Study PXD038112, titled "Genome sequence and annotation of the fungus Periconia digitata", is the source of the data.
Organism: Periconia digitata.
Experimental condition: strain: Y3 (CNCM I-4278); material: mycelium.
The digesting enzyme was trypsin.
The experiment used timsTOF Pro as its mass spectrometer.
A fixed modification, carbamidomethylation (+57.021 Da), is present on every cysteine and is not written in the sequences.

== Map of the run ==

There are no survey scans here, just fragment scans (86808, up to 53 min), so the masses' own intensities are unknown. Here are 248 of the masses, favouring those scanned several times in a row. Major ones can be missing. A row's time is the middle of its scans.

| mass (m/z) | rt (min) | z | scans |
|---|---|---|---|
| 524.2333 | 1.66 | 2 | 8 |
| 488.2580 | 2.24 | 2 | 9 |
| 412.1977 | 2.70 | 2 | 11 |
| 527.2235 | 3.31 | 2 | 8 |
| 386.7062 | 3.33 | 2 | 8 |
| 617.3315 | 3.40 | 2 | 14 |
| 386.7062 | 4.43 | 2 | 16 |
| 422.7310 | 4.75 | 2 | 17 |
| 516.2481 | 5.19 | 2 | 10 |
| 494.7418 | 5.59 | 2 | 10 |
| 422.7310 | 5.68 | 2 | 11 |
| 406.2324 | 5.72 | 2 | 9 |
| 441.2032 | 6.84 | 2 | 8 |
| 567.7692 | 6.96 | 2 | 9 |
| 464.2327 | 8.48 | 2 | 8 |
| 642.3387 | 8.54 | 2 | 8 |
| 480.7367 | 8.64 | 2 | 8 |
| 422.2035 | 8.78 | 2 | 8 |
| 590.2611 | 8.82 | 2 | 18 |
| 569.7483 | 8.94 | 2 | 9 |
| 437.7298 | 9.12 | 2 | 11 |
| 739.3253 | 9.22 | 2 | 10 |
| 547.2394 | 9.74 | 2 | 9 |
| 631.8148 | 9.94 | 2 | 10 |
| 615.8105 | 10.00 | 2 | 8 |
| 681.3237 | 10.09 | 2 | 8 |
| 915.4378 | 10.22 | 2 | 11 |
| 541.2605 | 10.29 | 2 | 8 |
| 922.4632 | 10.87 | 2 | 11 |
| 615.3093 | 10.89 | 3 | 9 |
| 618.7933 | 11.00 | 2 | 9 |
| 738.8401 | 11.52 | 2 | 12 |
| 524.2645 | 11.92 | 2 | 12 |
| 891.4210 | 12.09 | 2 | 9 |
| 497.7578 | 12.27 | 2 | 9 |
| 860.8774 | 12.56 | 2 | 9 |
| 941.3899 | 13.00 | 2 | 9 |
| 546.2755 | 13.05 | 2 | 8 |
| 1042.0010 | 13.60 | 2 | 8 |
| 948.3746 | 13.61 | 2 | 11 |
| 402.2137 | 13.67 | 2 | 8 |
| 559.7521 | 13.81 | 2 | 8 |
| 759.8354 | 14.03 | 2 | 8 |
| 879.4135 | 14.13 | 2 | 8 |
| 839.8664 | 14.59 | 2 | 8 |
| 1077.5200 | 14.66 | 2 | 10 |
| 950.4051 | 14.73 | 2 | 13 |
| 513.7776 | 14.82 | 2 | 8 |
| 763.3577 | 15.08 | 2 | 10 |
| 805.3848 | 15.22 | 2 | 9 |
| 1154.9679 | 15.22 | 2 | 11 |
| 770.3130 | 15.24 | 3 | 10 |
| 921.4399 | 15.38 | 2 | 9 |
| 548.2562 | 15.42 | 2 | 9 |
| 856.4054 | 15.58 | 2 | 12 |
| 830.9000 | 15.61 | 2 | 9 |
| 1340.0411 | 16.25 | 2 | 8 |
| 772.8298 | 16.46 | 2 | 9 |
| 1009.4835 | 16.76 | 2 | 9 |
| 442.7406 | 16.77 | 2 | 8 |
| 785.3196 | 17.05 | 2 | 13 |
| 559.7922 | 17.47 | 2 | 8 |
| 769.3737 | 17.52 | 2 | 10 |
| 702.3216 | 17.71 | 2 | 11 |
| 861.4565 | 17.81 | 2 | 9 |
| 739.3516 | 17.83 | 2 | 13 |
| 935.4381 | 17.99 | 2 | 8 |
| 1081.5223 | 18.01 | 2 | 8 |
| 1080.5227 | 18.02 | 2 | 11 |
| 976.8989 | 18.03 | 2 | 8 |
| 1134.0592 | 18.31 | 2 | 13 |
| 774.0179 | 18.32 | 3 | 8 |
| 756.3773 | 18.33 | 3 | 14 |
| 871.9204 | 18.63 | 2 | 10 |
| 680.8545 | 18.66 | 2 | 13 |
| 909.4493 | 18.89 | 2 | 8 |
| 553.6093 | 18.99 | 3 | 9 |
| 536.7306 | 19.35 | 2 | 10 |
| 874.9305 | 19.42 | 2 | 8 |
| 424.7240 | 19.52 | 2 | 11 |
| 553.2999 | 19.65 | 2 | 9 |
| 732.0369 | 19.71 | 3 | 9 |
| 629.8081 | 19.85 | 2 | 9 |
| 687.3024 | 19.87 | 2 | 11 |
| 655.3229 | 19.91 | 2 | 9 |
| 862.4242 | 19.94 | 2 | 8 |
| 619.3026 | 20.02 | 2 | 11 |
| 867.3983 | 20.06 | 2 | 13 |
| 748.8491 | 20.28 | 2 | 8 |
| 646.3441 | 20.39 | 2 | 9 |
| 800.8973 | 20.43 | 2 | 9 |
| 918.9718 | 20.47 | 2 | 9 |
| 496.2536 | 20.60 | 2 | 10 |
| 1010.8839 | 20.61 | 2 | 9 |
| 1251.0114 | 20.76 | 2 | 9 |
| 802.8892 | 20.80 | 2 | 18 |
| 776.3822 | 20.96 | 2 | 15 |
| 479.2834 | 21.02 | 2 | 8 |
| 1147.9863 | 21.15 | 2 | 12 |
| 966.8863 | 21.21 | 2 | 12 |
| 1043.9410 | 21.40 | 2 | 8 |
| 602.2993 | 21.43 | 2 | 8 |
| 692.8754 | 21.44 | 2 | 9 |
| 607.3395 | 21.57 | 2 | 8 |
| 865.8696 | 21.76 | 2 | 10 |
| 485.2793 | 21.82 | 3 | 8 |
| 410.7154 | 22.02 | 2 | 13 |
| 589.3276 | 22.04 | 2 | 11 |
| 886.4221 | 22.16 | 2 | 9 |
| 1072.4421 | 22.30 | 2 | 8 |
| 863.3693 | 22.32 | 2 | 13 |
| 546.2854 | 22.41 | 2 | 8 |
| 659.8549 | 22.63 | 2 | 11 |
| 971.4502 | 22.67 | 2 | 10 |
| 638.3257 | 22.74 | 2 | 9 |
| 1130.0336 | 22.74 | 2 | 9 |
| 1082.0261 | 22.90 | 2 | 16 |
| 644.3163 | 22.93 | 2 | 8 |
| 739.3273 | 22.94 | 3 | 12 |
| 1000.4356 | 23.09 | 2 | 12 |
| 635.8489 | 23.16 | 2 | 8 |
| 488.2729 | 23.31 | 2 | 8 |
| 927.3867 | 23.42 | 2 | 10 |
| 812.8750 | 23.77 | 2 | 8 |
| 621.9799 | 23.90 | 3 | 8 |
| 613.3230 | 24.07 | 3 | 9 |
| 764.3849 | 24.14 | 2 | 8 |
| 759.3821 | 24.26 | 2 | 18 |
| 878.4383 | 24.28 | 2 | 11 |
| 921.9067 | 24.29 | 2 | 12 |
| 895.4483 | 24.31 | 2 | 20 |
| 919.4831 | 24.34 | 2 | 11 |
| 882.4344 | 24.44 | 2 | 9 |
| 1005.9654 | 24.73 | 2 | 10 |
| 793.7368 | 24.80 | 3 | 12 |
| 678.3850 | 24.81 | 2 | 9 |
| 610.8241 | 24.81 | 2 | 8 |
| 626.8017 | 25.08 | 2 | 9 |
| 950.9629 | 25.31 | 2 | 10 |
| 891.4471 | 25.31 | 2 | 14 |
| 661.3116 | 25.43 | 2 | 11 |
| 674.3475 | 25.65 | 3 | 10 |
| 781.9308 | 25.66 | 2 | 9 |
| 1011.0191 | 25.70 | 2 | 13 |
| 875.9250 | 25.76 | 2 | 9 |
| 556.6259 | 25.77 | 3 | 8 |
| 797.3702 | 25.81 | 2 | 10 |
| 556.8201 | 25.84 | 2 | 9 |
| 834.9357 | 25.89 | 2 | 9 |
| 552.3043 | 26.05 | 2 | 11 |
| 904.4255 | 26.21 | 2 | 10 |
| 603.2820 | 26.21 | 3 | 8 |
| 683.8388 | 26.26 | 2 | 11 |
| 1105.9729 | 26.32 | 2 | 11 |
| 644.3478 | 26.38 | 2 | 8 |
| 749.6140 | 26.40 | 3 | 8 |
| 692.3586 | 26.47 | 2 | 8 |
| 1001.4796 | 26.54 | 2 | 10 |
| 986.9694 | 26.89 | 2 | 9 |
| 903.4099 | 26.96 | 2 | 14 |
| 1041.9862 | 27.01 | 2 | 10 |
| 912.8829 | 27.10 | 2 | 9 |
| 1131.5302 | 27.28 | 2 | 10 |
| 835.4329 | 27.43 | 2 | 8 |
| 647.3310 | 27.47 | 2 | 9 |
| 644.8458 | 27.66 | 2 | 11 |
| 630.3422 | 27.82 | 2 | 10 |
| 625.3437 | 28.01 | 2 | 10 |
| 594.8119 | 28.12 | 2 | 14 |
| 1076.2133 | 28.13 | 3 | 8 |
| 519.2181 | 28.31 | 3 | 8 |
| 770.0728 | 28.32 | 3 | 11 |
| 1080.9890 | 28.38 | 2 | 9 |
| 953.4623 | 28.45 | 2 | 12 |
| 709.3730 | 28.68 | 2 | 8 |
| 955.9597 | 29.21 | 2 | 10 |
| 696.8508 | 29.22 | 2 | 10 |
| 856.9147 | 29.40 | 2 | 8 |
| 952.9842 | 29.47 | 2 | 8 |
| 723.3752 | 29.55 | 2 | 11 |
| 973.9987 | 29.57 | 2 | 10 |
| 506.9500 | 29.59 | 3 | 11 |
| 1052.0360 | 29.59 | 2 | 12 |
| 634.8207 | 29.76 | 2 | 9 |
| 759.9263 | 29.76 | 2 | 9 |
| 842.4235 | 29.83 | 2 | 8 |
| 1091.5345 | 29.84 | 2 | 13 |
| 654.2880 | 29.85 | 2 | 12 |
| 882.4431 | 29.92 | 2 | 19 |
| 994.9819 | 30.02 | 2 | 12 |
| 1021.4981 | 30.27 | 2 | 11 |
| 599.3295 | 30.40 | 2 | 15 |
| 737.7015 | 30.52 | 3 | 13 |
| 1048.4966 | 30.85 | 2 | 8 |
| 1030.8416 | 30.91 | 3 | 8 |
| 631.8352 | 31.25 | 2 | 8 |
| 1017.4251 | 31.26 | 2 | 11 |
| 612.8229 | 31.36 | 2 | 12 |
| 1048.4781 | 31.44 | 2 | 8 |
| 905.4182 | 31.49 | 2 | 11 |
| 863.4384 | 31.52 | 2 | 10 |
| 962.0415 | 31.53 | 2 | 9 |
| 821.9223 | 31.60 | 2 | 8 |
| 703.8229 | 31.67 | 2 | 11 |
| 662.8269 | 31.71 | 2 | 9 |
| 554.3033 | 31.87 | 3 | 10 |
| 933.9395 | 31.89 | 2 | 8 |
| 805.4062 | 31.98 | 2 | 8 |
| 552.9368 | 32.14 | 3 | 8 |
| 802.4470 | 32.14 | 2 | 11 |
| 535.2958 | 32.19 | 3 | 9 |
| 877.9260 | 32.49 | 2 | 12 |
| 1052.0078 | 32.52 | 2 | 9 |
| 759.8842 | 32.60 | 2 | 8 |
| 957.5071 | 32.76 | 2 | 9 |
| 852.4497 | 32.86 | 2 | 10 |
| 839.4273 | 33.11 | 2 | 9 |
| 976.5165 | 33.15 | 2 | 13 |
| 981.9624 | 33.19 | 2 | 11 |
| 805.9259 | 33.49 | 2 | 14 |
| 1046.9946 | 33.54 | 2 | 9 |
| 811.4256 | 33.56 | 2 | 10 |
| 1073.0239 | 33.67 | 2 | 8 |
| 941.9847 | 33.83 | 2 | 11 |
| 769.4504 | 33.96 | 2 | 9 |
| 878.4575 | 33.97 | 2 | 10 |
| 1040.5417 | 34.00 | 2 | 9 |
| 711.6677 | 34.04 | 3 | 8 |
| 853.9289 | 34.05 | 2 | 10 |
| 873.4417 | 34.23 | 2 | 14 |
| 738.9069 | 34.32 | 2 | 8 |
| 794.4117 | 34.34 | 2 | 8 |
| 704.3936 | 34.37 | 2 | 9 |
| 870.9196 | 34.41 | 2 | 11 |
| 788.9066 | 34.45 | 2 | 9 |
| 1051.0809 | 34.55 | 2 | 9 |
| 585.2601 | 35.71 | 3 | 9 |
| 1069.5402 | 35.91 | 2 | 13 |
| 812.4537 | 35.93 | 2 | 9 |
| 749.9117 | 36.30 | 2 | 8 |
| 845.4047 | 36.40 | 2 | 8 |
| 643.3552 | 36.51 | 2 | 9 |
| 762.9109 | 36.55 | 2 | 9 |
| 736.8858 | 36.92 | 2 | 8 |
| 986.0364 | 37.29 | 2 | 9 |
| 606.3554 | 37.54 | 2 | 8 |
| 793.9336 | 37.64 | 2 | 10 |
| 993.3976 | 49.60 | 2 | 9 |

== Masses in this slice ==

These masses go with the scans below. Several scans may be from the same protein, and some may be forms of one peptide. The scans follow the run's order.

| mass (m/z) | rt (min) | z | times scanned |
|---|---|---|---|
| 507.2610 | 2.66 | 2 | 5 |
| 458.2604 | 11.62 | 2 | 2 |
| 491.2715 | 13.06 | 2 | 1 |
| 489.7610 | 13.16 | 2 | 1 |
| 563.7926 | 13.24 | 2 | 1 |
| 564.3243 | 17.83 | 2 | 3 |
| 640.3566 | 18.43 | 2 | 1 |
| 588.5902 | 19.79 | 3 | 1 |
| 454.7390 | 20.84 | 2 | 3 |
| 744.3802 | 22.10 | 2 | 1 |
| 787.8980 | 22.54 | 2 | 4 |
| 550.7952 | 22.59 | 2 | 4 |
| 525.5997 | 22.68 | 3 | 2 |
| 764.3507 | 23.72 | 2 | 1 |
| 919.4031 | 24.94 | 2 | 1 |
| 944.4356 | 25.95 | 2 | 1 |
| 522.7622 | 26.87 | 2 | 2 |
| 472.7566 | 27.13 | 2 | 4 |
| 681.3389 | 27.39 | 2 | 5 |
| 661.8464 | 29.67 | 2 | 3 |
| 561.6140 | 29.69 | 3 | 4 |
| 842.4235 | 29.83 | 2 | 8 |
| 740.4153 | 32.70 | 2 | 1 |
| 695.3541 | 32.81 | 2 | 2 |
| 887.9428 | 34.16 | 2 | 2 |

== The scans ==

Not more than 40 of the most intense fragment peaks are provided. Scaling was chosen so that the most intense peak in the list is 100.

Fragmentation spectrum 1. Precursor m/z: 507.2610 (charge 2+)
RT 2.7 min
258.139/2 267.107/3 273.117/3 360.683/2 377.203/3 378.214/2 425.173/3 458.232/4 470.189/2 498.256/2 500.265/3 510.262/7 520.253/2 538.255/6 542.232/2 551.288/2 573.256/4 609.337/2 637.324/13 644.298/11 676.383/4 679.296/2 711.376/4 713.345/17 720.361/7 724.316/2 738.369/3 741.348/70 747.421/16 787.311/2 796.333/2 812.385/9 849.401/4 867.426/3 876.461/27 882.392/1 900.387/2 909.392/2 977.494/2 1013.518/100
Matches: {"HEASLVTEK": 0.99}
Source protein: 60S ribosomal protein L35 (PDIGIT_LOCUS644, A0A9W4XJP2)
Identified fragments: 258.139 y2-H2O; 267.107 b2; 360.683 b7-H2O++; 377.203 y3; 425.173 b4; 498.256 precursor-H2O++; 510.262 a5; 520.253 b5-H2O; 538.255 b5; 637.324 b6; 676.383 y6; 720.361 b7-H2O; 738.369 b7; 747.421 y7; 849.401 b8-H2O; 867.426 b8; 876.461 y8; 1013.518 precursor

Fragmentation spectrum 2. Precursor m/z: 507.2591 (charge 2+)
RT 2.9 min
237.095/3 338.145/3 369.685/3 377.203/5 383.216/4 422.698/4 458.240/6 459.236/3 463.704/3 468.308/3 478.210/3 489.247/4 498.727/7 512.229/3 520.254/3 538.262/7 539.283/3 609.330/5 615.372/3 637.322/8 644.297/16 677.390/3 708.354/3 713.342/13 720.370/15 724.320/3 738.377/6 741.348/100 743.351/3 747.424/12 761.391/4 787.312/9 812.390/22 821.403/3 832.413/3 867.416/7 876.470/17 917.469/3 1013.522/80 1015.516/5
The same precursor as scan 1 and at about the same time. The peaks in common include that scan's b5, b7, b8, y3, y7 and y8.
Matches: {"HEASLVTEK": 0.99}
Source protein: 60S ribosomal protein L35 (PDIGIT_LOCUS644, A0A9W4XJP2)
Identified fragments: 338.145 b3; 377.203 y3; 520.254 b5-H2O; 538.262 b5; 720.370 b7-H2O; 738.377 b7; 747.424 y7; 867.416 b8; 876.470 y8; 1013.522 precursor

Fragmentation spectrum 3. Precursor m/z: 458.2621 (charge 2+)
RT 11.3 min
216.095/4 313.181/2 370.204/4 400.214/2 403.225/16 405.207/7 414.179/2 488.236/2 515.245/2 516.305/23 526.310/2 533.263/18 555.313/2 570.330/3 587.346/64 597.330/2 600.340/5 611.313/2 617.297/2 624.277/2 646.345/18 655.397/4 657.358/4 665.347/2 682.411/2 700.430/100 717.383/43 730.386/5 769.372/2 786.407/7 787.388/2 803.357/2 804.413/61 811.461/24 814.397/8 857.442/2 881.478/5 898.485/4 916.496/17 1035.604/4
Matches: {"SQIALGQAK": 0.99}
Source protein: Coatomer subunit epsilon (PDIGIT_LOCUS5408, A0A9W4UAJ2)
Identified fragments: 216.095 b2; 313.181 QIA internal; 370.204 ALGQ internal; 400.214 b4; 403.225 y4; 516.305 y5; 570.330 b6; 587.346 y6; 700.430 y7; 811.461 y8-NH3

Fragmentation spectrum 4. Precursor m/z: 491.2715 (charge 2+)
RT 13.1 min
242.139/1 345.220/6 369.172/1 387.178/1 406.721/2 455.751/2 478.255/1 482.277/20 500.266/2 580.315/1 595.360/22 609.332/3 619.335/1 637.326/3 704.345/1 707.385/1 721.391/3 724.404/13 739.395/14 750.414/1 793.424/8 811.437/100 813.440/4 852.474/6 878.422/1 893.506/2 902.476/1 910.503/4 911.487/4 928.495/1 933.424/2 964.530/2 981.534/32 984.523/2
Matches: {"AVSELHLGR": 0.99}
Source protein: Coatomer subunit epsilon (PDIGIT_LOCUS5408, A0A9W4UAJ2)
Identified fragments: 345.220 y3; 369.172 b4-H2O; 387.178 b4; 455.751 y8++; 482.277 y4; 500.266 b5; 595.360 y5; 609.332 a6; 637.326 b6; 707.385 y6-NH3; 724.404 y6; 750.414 b7; 793.424 y7-H2O; 811.437 y7; 910.503 y8; 981.534 precursor

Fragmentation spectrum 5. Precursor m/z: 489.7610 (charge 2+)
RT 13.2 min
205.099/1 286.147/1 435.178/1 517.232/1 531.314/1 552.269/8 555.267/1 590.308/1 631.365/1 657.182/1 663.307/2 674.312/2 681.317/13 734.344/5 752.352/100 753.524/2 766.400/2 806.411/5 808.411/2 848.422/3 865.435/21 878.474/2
Matches: {"LLAEYQGGK": 0.98}
Source protein: Coatomer subunit epsilon (PDIGIT_LOCUS5408, A0A9W4UAJ2)
Identified fragments: 552.269 y5; 590.308 b5; 663.307 y6-H2O; 681.317 y6; 734.344 y7-H2O; 752.352 y7; 848.422 y8-NH3; 865.435 y8

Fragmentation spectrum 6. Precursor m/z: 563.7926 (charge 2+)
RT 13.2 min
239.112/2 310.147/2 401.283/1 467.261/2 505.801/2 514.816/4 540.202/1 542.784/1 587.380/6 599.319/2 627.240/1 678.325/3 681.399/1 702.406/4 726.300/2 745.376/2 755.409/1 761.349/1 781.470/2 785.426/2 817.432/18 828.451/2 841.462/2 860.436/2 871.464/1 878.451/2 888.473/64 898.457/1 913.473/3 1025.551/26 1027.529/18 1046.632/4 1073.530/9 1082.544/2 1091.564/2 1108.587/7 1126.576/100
Matches: {"THADDSVLLR": 0.99}
Source protein: C2H2-type domain-containing protein (PDIGIT_LOCUS6155, A0A9W4UD08)
Identified fragments: 239.112 b2; 310.147 b3; 401.283 y3; 540.202 b5; 587.380 y5; 627.240 b6; 702.406 y6; 726.300 b7; 817.432 y7; 871.464 y8-NH3; 888.473 y8; 1025.551 y9; 1126.576 precursor

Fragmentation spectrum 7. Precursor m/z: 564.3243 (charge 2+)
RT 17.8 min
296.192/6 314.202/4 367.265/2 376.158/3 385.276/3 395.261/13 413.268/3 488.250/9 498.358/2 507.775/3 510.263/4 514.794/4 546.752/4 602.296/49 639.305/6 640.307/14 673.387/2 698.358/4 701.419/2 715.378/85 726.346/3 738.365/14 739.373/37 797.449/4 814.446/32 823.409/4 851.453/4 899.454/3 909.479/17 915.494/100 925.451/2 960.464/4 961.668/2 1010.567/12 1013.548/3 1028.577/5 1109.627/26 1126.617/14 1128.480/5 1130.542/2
Matches: {"VLTVINANQR": 0.99}
Source protein: 60S ribosomal protein L35 (PDIGIT_LOCUS644, A0A9W4XJP2)
Identified fragments: 296.192 b3-H2O; 314.202 b3; 385.276 a4; 395.261 b4-H2O; 413.268 b4; 488.250 y4; 514.794 y9++; 602.296 y5; 698.358 y6-NH3; 715.378 y6; 814.446 y7; 915.494 y8; 1010.567 y9-H2O; 1028.577 y9

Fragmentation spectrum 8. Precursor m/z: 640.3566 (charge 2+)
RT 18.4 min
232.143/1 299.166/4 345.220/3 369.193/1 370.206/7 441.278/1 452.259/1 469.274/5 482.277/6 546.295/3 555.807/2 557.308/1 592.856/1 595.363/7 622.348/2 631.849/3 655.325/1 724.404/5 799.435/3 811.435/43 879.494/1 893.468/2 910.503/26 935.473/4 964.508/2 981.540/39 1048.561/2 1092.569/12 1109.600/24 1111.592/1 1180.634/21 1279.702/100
Compared with scan 4, the neutral mass is about 298.17 Da heavier. Shared peaks include scan 4's y3, y4, y5, y6, y7 and y8. Moved by the same mass: that scan's b7 to 1048.561 (b10 here).
Matches: {"VAQAVSELHLGR": 0.99}
Source protein: Coatomer subunit epsilon (PDIGIT_LOCUS5408, A0A9W4UAJ2)
Identified fragments: 299.166 b3; 345.220 y3; 370.206 b4; 441.278 a5; 469.274 b5; 482.277 y4; 546.295 y10-H2O++; 595.363 y5; 724.404 y6; 811.435 y7; 893.468 y8-NH3; 910.503 y8; 964.508 y9-NH3; 981.540 y9; 1048.561 b10; 1092.569 y10-NH3; 1109.600 y10; 1180.634 y11; 1279.702 precursor

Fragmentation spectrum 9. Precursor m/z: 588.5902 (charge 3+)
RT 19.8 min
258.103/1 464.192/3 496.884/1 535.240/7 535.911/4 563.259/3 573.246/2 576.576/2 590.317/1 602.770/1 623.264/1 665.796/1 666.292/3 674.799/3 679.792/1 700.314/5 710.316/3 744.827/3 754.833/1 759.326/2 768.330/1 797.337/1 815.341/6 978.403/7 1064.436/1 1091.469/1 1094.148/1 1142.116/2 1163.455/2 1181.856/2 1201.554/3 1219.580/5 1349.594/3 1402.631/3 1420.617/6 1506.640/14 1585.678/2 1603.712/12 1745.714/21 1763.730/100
Matches: {"CPSAEQLYDHVCER": 0.90}
Source protein: C2H2-type domain-containing protein (PDIGIT_LOCUS6155, A0A9W4UD08)
Identified fragments: 464.192 y3; 535.240 y13+++; 563.259 y4; 665.796 y10-H2O++; 666.292 y10-NH3++; 674.799 y10++; 700.314 y5; 710.316 y11++; 744.827 y12-H2O++; 768.330 b7-H2O; 797.337 y6-H2O; 815.341 y6; 978.403 y7; 1064.436 b9; 1201.554 y9-H2O; 1506.640 y12; 1585.678 y13-H2O; 1603.712 y13; 1763.730 precursor

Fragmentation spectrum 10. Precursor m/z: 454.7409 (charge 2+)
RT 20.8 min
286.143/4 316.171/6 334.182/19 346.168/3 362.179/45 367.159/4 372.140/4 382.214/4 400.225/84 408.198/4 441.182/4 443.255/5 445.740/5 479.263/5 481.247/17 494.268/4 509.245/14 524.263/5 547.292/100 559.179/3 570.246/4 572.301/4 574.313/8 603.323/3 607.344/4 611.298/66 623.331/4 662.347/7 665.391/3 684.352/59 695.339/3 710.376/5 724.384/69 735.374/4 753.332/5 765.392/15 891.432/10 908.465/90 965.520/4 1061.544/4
Matches: {"[Gln->pyro-Glu]-QIHFPQR": 0.80}
Source protein: 60S ribosomal protein L35 (PDIGIT_LOCUS644, A0A9W4XJP2), if the peptide is right
Identified fragments: 286.143 y2-NH3; 334.182 a3; 362.179 b3; 382.214 y3-H2O; 400.225 y3; 481.247 a4; 509.245 b4; 547.292 y4; 684.352 y5; 908.465 precursor

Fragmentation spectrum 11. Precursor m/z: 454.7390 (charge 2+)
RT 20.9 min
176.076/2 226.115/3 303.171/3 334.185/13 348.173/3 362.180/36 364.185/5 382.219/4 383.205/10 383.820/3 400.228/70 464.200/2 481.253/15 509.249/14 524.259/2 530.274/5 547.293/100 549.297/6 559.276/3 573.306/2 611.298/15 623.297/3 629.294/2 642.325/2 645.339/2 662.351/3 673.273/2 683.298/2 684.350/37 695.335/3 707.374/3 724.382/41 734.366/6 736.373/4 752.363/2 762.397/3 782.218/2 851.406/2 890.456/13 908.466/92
Matches: {"[Gln->pyro-Glu]-QIHFPQR": 0.95}
Source protein: 60S ribosomal protein L35 (PDIGIT_LOCUS644, A0A9W4XJP2)
Identified fragments: 226.115 PQ internal; 303.171 y2; 334.185 a3; 362.180 b3; 382.219 y3-H2O; 383.205 y3-NH3; 400.228 y3; 481.253 a4; 509.249 b4; 530.274 y4-NH3; 547.293 y4; 684.350 y5; 734.366 b6; 908.466 precursor

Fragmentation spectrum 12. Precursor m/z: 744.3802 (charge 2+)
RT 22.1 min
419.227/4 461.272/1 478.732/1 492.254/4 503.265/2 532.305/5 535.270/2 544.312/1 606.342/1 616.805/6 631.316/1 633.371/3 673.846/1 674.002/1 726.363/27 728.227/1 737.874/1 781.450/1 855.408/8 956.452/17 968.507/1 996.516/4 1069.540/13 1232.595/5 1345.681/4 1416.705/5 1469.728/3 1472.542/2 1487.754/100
Matches: {"AALYLTEPHPYGR": 0.99}
Source protein: Uncharacterized protein (PDIGIT_LOCUS4658, A0A9W4U9N4)
Identified fragments: 419.227 b4; 461.272 ALYL internal; 478.732 y8++; 492.254 y4; 532.305 b5; 535.270 y9++; 616.805 y10++; 726.363 y6; 855.408 y7; 956.452 y8; 996.516 b9; 1069.540 y9; 1232.595 y10; 1345.681 y11; 1416.705 y12; 1487.754 precursor

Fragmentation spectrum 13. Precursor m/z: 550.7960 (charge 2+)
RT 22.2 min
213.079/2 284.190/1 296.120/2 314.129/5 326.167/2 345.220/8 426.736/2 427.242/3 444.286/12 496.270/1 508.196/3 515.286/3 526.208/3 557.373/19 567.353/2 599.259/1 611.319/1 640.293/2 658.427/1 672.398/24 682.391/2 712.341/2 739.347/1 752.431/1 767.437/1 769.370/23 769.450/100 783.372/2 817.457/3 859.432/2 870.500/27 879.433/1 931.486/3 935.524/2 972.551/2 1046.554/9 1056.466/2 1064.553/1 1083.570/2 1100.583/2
Matches: {"ETTPDLVAVR": 0.99}
Source protein: Coatomer subunit epsilon (PDIGIT_LOCUS5408, A0A9W4UAJ2)
Identified fragments: 314.129 b3-H2O; 326.167 PDL internal; 345.220 y3; 427.242 y8-NH3++; 444.286 y4; 496.270 PDLVA internal; 526.208 b5-H2O; 557.373 y5; 672.398 y6; 752.431 y7-NH3; 769.450 y7; 870.500 y8; 1100.583 precursor

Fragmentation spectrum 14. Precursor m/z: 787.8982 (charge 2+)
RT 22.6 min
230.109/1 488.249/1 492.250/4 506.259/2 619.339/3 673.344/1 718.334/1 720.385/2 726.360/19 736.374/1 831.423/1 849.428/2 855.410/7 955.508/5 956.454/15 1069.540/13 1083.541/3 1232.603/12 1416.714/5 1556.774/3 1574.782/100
Compared with scan 12, this peptide measures about 87.04 Da heavier. Shared peaks include scan 12's y4, y6, y7, y8, y9, y10 and y12. Moved by the same mass: that scan's b4 to 506.259 (b5 here), b5 to 619.339 (b6 here), b9 to 1083.541 (b10 here).
Matches: {"SAALYLTEPHPYGR": 0.99}
Source protein: Uncharacterized protein (PDIGIT_LOCUS4658, A0A9W4U9N4)
Identified fragments: 230.109 b3; 488.249 b5-H2O; 492.250 y4; 506.259 b5; 619.339 b6; 673.344 y11++; 720.385 b7; 726.360 y6; 831.423 b8-H2O; 849.428 b8; 855.410 y7; 956.454 y8; 1069.540 y9; 1083.541 b10; 1232.603 y10; 1416.714 y12; 1574.782 precursor

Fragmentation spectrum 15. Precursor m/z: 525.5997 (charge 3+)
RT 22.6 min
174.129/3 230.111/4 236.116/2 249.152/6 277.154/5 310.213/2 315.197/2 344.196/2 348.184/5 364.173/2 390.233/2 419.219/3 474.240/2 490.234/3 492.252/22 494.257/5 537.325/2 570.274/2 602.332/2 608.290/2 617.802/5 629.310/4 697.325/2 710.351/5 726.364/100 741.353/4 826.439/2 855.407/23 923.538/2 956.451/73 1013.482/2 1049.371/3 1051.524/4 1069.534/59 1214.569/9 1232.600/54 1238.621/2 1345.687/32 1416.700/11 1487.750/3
Same neutral mass as scan 14, in a different charge state and at about the same time. Recurring here: that scan's b3, y4, y6, y7, y8, y9, y10 and y12.
Matches: {"SAALYLTEPHPYGR": 0.99}
Source protein: Uncharacterized protein (PDIGIT_LOCUS4658, A0A9W4U9N4)
Identified fragments: 230.111 b3; 277.154 LY internal; 390.233 LYL internal; 474.240 y4-H2O; 492.252 y4; 608.290 y10-NH3++; 629.310 y5; 726.364 y6; 855.407 y7; 956.451 y8; 1051.524 y9-H2O; 1069.534 y9; 1214.569 y10-H2O; 1232.600 y10; 1345.687 y11; 1416.700 y12; 1487.750 y13

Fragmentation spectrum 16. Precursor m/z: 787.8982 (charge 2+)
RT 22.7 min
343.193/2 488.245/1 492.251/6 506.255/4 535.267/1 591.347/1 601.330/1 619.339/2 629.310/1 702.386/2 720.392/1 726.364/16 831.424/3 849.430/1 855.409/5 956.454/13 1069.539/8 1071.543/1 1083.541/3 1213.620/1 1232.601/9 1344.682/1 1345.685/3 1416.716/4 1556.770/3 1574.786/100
The same precursor as scan 14 and at about the same time. The peaks in common include scan 14's b10, y4, y6, y7, y8, y9, y10 and y12.
Matches: {"SAALYLTEPHPYGR": 0.99}
Source protein: Uncharacterized protein (PDIGIT_LOCUS4658, A0A9W4U9N4)
Identified fragments: 343.193 b4; 488.245 b5-H2O; 492.251 y4; 506.255 b5; 535.267 y9++; 591.347 a6; 601.330 b6-H2O; 619.339 b6; 629.310 y5; 702.386 b7-H2O; 720.392 b7; 726.364 y6; 831.424 b8-H2O; 849.430 b8; 855.409 y7; 956.454 y8; 1069.539 y9; 1083.541 b10; 1232.601 y10; 1345.685 y11; 1416.716 y12; 1574.786 precursor

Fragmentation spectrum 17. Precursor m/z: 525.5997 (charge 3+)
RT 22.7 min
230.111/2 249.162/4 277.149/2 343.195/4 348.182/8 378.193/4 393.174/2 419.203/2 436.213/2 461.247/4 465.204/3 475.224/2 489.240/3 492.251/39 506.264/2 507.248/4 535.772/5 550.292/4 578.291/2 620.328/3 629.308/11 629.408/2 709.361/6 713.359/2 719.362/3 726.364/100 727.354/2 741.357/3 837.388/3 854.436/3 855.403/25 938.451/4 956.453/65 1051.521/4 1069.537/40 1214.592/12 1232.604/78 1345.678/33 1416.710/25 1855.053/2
The same precursor as scan 15 and at about the same time. Shared peaks include scan 15's y5, y6, y7, y8, y9, y10, y11 and y12.
Matches: {"SAALYLTEPHPYGR": 0.99}
Source protein: Uncharacterized protein (PDIGIT_LOCUS4658, A0A9W4U9N4)
Identified fragments: 230.111 b3; 343.195 b4; 419.203 y7-H2O++; 465.204 TEPH internal; 475.224 y4-NH3; 492.251 y4; 506.264 b5; 629.308 y5; 726.364 y6; 837.388 y7-H2O; 855.403 y7; 938.451 y8-H2O; 956.453 y8; 1051.521 y9-H2O; 1069.537 y9; 1214.592 y10-H2O; 1232.604 y10; 1345.678 y11; 1416.710 y12

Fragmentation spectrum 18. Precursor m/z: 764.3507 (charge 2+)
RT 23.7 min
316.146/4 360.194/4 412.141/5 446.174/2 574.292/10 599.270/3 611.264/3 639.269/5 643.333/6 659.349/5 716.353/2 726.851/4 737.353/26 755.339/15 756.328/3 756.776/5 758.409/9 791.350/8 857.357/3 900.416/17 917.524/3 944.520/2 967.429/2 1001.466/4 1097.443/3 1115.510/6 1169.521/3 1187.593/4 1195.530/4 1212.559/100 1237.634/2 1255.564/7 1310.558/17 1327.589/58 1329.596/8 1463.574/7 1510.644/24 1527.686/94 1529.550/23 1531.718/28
Matches: {"SIDPNTYYDVGQR": 0.99}
Source protein: C2H2-type domain-containing protein (PDIGIT_LOCUS6155, A0A9W4UD08)
Identified fragments: 316.146 b3; 360.194 y3; 574.292 y5; 611.264 b6-NH3; 737.353 y6; 755.339 precursor-H2O++; 791.350 b7; 900.416 y7; 1001.466 y8; 1115.510 y9; 1195.530 y10-NH3; 1212.559 y10; 1310.558 y11-NH3; 1327.589 y11

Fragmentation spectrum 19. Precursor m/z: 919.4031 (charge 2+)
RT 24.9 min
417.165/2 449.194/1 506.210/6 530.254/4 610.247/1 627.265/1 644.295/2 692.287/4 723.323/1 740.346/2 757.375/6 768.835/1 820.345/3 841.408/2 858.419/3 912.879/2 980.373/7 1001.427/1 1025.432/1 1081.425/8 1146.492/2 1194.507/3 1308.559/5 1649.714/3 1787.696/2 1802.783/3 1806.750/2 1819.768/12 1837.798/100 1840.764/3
Matches: {"STNNLNLTCQWGNCR": 0.99}
Source protein: C2H2-type domain-containing protein (PDIGIT_LOCUS6155, A0A9W4UD08)
Identified fragments: 417.165 b4; 449.194 y3; 506.210 y4; 530.254 b5; 627.265 b6-NH3; 644.295 b6; 692.287 y5; 740.346 b7-NH3; 757.375 b7; 820.345 y6; 841.408 b8-NH3; 858.419 b8; 980.373 y7; 1001.427 b9-NH3; 1081.425 y8; 1194.507 y9; 1308.559 y10; 1649.714 y13; 1837.798 precursor

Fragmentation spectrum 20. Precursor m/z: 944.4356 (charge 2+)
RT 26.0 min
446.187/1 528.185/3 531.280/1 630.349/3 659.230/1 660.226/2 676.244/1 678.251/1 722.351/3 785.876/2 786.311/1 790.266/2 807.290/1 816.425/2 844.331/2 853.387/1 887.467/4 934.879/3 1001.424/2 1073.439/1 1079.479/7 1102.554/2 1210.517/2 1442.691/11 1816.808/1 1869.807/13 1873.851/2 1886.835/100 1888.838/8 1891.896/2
Matches: {"STEQPENSQAWVENIR": 0.90}
Source protein: C2H2-type domain-containing protein (PDIGIT_LOCUS6155, A0A9W4UD08)
Identified fragments: 446.187 b4; 531.280 y4; 630.349 y5; 785.876 y13++; 786.311 b7; 816.425 y6; 887.467 y7; 1001.424 b9; 1102.554 y9; 1442.691 y12

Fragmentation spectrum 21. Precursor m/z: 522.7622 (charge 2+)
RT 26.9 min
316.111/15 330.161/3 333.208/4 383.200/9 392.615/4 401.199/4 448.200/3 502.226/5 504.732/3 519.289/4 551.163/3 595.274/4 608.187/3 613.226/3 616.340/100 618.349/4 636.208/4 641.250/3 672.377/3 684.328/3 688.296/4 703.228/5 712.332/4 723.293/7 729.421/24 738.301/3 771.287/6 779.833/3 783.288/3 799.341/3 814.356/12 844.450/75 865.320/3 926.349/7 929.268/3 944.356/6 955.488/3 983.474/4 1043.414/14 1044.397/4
Matches: {"AEDIPWVSK": 0.99}
Source protein: Glycoside hydrolase family 43 protein (PDIGIT_LOCUS3357, A0A9W4XFZ8)
Identified fragments: 316.111 b3; 333.208 y3; 519.289 y4; 616.340 y5; 684.328 a6; 712.332 b6; 729.421 y6; 844.450 y7; 955.488 y8-H2O

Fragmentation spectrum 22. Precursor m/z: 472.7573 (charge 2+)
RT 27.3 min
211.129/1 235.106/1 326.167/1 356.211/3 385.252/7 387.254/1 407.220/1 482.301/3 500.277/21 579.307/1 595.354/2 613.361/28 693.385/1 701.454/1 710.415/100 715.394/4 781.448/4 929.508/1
Matches: {"YAPLDLRP": 0.99}
Source protein: 60S ribosomal protein L35 (PDIGIT_LOCUS644, A0A9W4XJP2)
Identified fragments: 235.106 b2; 326.167 PLD internal; 385.252 y3; 500.277 y4; 595.354 y5-H2O; 613.361 y5; 693.385 y6-NH3; 710.415 y6; 781.448 y7

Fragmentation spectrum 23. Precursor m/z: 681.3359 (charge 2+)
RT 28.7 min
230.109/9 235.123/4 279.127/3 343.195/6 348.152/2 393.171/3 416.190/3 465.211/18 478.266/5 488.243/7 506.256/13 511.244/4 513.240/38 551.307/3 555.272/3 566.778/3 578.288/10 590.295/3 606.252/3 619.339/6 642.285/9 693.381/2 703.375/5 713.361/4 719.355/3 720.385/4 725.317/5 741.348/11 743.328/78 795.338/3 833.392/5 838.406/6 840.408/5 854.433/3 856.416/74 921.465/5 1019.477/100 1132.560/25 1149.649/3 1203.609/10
Against scan 15, this peptide measures about 213.12 Da lighter. The peaks in common include that scan's b3. Shifted by that mass: that scan's y4 to 279.127 (y2 here), y5 to 416.190 (y3 here), y6 to 513.240 (y4 here), y7 to 642.285 (y5 here), y8 to 743.328 (y6 here).
Matches: {"SAALYLTEPHPY": 0.99}
Source protein: Uncharacterized protein (PDIGIT_LOCUS4658, A0A9W4U9N4)
Identified fragments: 230.109 b3; 279.127 y2; 343.195 b4; 416.190 y3; 488.243 b5-H2O; 506.256 b5; 513.240 y4; 566.778 y9++; 619.339 b6; 642.285 y5; 720.385 b7; 725.317 y6-H2O; 743.328 y6; 838.406 y7-H2O; 856.416 y7; 1019.477 y8; 1132.560 y9; 1203.609 y10

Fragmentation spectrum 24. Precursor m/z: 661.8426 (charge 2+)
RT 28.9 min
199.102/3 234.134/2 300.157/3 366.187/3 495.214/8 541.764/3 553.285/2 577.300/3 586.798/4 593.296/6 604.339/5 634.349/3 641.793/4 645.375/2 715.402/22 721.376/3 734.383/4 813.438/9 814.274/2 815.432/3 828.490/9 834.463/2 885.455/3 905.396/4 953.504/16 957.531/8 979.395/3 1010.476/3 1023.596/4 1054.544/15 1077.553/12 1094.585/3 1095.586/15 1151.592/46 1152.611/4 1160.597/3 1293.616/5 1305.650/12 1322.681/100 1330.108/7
Matches: {"DLHEILLQDAR": 0.90}
Source protein: L-ornithine N(5)-monooxygenase (PDIGIT_LOCUS13363, A0A9W4XTL5)
Identified fragments: 495.214 b4; 604.339 y10++; 715.402 y6; 721.376 b6; 828.490 y7; 834.463 b7; 957.531 y8; 1077.553 b9; 1094.585 y9

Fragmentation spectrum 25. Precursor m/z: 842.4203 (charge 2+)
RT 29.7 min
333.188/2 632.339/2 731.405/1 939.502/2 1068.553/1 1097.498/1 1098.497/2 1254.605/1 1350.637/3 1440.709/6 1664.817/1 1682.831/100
Matches: {"LESVDAEHAVLADWK with an M+1 precursor": 0.90}
Source protein: Coatomer subunit epsilon (PDIGIT_LOCUS5408, A0A9W4UAJ2)
Identified fragments: 333.188 y2; 632.339 y5; 731.405 y6; 939.502 y8; 1068.553 y9; 1254.605 y11; 1350.637 b13; 1440.709 y13; 1682.831 precursor

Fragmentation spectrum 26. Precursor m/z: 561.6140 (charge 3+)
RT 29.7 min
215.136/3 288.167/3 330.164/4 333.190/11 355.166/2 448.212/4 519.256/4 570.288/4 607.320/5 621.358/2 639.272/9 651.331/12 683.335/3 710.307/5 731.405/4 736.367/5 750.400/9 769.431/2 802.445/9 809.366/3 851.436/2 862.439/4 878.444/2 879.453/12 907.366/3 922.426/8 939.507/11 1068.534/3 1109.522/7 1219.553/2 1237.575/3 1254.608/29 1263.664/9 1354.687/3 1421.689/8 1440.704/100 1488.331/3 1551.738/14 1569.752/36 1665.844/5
Matches: {"LESVDAEHAVLADWK": 0.99}
Source protein: Coatomer subunit epsilon (PDIGIT_LOCUS5408, A0A9W4UAJ2)
Identified fragments: 215.136 a2; 330.164 b3; 333.190 y2; 448.212 y3; 519.256 y4; 570.288 y10++; 731.405 y6; 802.445 y7; 939.507 y8; 1068.534 y9; 1237.575 y11-NH3; 1254.608 y11; 1440.704 y13; 1551.738 y14-H2O; 1569.752 y14

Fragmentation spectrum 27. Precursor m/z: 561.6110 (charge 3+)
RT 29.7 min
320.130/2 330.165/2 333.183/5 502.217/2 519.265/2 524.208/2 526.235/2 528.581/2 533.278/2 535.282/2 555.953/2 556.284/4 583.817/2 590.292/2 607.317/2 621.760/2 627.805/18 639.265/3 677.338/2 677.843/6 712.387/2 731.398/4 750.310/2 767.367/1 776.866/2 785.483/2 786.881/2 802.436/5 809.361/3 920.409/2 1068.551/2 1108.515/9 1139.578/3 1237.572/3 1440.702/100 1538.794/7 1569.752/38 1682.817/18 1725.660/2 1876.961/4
The same precursor as scan 26 and at about the same time. Shared peaks include scan 26's b3, y4, y6, y7, y9, y13 and y14.
Matches: {"LESVDAEHAVLADWK": 0.99}
Source protein: Coatomer subunit epsilon (PDIGIT_LOCUS5408, A0A9W4UAJ2)
Identified fragments: 330.165 b3; 502.217 y4-NH3; 519.265 y4; 555.953 precursor-NH3+++; 627.805 y11++; 677.338 y12++; 731.398 y6; 776.866 y14-NH3++; 802.436 y7; 1068.551 y9; 1139.578 y10; 1237.572 y11-NH3; 1440.702 y13; 1569.752 y14; 1682.817 precursor

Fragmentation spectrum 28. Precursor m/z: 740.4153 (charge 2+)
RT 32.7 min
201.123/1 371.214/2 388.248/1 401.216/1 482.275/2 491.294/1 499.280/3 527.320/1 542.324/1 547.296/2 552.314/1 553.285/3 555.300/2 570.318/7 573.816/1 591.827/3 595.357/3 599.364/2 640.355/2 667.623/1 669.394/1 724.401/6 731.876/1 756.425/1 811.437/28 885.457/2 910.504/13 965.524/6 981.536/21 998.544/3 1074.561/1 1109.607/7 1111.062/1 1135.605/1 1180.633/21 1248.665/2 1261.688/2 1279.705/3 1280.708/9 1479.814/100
Compared with scan 8, this peptide measures about 200.12 Da heavier. Shared peaks include scan 8's y4, y5, y6, y7, y8, y9, y10 and y11. Shifted by that mass: scan 8's b3 to 499.280 (b5 here), b4 to 570.318 (b6 here), b5 to 669.394 (b7 here), b10 to 1248.665 (b12 here).
Matches: {"SLVAQAVSELHLGR": 0.99}
Source protein: Coatomer subunit epsilon (PDIGIT_LOCUS5408, A0A9W4UAJ2)
Identified fragments: 201.123 b2; 482.275 y4; 499.280 b5; 542.324 a6; 552.314 b6-H2O; 553.285 b6-NH3; 555.300 y10++; 570.318 b6; 595.357 y5; 640.355 y12++; 669.394 b7; 724.401 y6; 756.425 b8; 811.437 y7; 885.457 b9; 910.504 y8; 981.536 y9; 998.544 b10; 1109.607 y10; 1135.605 b11; 1180.633 y11; 1248.665 b12; 1261.688 y12-H2O; 1279.705 y12; 1479.814 precursor

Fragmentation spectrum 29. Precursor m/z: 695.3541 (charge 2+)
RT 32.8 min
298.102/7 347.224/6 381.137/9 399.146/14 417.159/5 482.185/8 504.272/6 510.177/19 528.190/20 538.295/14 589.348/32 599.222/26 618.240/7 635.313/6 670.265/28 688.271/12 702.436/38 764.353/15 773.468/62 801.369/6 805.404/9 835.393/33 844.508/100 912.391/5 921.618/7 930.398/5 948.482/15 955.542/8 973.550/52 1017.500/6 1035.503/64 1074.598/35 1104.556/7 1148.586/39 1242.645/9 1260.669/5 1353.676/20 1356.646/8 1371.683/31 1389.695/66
Matches: {"EGETEAALELLSK": 0.99}
Source protein: Coatomer subunit epsilon (PDIGIT_LOCUS5408, A0A9W4UAJ2)
Identified fragments: 298.102 b3-H2O; 347.224 y3; 399.146 b4-H2O; 417.159 b4; 528.190 b5-H2O; 589.348 y5; 599.222 b6-H2O; 670.265 b7-H2O; 688.271 b7; 702.436 y6; 773.468 y7; 801.369 b8; 844.508 y8; 912.391 b9-H2O; 930.398 b9; 955.542 y9-H2O; 973.550 y9; 1074.598 y10; 1242.645 y12-H2O; 1260.669 y12; 1389.695 precursor
Another precursor seems to contribute: NQISLAEMITDR, 2+, precursor 695.85. Ions: 504.272 y4; 635.313 y5; 764.353 y6; 835.393 y7; 948.482 y8; 1035.503 y9; 1148.586 y10

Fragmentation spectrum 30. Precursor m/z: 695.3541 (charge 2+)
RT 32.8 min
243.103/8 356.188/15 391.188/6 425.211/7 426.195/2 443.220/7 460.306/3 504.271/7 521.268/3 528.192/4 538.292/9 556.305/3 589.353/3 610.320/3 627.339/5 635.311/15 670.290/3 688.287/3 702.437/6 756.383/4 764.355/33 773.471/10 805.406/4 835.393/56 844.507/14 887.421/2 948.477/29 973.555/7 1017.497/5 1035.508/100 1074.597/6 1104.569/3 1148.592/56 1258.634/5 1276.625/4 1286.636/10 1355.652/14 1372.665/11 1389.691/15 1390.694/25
The same precursor as scan 29 and at about the same time. Recurring here: that scan's y5, y6, y7, y8, y9 and y10.
Matches: {"EGETEAALELLSK": 0.90}
Source protein: Coatomer subunit epsilon (PDIGIT_LOCUS5408, A0A9W4UAJ2)
Identified fragments: 460.306 y4; 528.192 b5-H2O; 589.353 y5; 702.437 y6; 773.471 y7; 844.507 y8; 973.555 y9; 1074.597 y10
Another precursor seems to contribute: NQISLAEMITDR, 2+, precursor 695.85. Ions: 356.188 b3; 443.220 b4; 504.271 y4; 556.305 b5; 627.339 b6; 635.311 y5; 756.383 b7; 764.355 y6; 835.393 y7; 887.421 b8; 948.477 y8; 1035.508 y9; 1148.592 y10

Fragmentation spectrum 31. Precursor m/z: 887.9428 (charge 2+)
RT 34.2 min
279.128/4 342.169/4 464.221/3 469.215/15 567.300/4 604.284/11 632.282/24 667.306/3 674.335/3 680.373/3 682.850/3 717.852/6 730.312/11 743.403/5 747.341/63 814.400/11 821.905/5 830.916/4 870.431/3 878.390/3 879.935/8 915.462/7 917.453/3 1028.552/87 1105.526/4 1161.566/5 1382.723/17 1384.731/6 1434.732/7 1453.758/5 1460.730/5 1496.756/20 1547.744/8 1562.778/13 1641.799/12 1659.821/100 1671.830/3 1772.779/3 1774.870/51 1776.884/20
Matches: {"RPVTMASATIPWANYP": 0.90}
Source protein: Uncharacterized protein (PDIGIT_LOCUS4658, A0A9W4U9N4)
Identified fragments: 279.128 y2; 469.215 PWAN internal; 567.300 b5-H2O; 632.282 PWANY internal; 682.850 b13-H2O++; 730.312 y6-NH3; 747.341 y6; 821.905 b15-NH3++; 915.462 b9; 1028.552 b10; 1382.723 b13; 1496.756 b14; 1641.799 b15-H2O; 1659.821 b15

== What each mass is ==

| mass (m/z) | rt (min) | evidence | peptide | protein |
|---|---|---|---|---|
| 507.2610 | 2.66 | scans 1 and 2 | HEASLVTEK | 60S ribosomal protein L35 (A0A9W4XJP2) |
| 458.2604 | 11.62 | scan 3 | SQIALGQAK | Coatomer subunit epsilon (A0A9W4UAJ2) |
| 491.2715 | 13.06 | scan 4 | AVSELHLGR | Coatomer subunit epsilon (A0A9W4UAJ2) |
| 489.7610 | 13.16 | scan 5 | LLAEYQGGK | Coatomer subunit epsilon (A0A9W4UAJ2) |
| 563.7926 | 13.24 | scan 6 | THADDSVLLR | C2H2-type domain-containing protein (A0A9W4UD08) |
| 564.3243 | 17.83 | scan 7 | VLTVINANQR | 60S ribosomal protein L35 (A0A9W4XJP2) |
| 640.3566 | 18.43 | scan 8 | VAQAVSELHLGR | Coatomer subunit epsilon (A0A9W4UAJ2) |
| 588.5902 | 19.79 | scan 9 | CPSAEQLYDHVCER | C2H2-type domain-containing protein (A0A9W4UD08) |
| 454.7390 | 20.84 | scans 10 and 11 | [Gln->pyro-Glu]-QIHFPQR | 60S ribosomal protein L35 (A0A9W4XJP2) |
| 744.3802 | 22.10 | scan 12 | AALYLTEPHPYGR | Uncharacterized protein (A0A9W4U9N4) |
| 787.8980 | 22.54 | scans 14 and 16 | SAALYLTEPHPYGR | Uncharacterized protein (A0A9W4U9N4) |
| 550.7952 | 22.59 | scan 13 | ETTPDLVAVR | Coatomer subunit epsilon (A0A9W4UAJ2) |
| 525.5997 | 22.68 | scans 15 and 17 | SAALYLTEPHPYGR | Uncharacterized protein (A0A9W4U9N4) |
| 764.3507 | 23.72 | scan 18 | SIDPNTYYDVGQR | C2H2-type domain-containing protein (A0A9W4UD08) |
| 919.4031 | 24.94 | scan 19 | STNNLNLTCQWGNCR | C2H2-type domain-containing protein (A0A9W4UD08) |
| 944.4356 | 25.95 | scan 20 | STEQPENSQAWVENIR | C2H2-type domain-containing protein (A0A9W4UD08) |
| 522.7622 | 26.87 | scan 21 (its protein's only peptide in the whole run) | AEDIPWVSK | Glycoside hydrolase family 43 protein (A0A9W4XFZ8) (rests on one peptide) |
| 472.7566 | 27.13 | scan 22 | YAPLDLRP | 60S ribosomal protein L35 (A0A9W4XJP2) |
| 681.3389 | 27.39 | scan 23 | SAALYLTEPHPY | Uncharacterized protein (A0A9W4U9N4) |
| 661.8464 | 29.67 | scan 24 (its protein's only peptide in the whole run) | DLHEILLQDAR | L-ornithine N(5)-monooxygenase (A0A9W4XTL5) (rests on one peptide) |
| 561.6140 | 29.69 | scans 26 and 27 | LESVDAEHAVLADWK | Coatomer subunit epsilon (A0A9W4UAJ2) |
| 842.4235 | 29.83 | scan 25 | LESVDAEHAVLADWK with an M+1 precursor | Coatomer subunit epsilon (A0A9W4UAJ2) |
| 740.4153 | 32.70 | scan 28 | SLVAQAVSELHLGR | Coatomer subunit epsilon (A0A9W4UAJ2) |
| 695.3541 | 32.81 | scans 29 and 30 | EGETEAALELLSK | Coatomer subunit epsilon (A0A9W4UAJ2) |
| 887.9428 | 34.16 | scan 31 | RPVTMASATIPWANYP | Uncharacterized protein (A0A9W4U9N4) |

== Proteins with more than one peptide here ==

- Scans 1, 2, 7, 11 and 22: 4 peptides of 60S ribosomal protein L35 (PDIGIT_LOCUS644, A0A9W4XJP2). These scans cover residues 111-120, 132-139, 152-160 and 165-171 of its 177 residues. Scan 10 may belong here too.
- Scans 3, 4, 5, 8, 13, 25, 26, 27, 28, 29 and 30: 8 peptides of Coatomer subunit epsilon (PDIGIT_LOCUS5408, A0A9W4UAJ2). These scans cover residues 48-56, 65-83, 114-126, 204-217 and 262-276 of its 297 residues.
- Scans 6, 9, 18, 19 and 20: 5 peptides of C2H2-type domain-containing protein (PDIGIT_LOCUS6155, A0A9W4UD08). These scans cover residues 52-65, 71-85, 128-137, 247-259 and 517-532 of its 584 residues.
- Scans 12, 14, 15, 16, 17, 23 and 31: 4 peptides of Uncharacterized protein (PDIGIT_LOCUS4658, A0A9W4U9N4). These scans cover residues 13-42 of its 74 residues.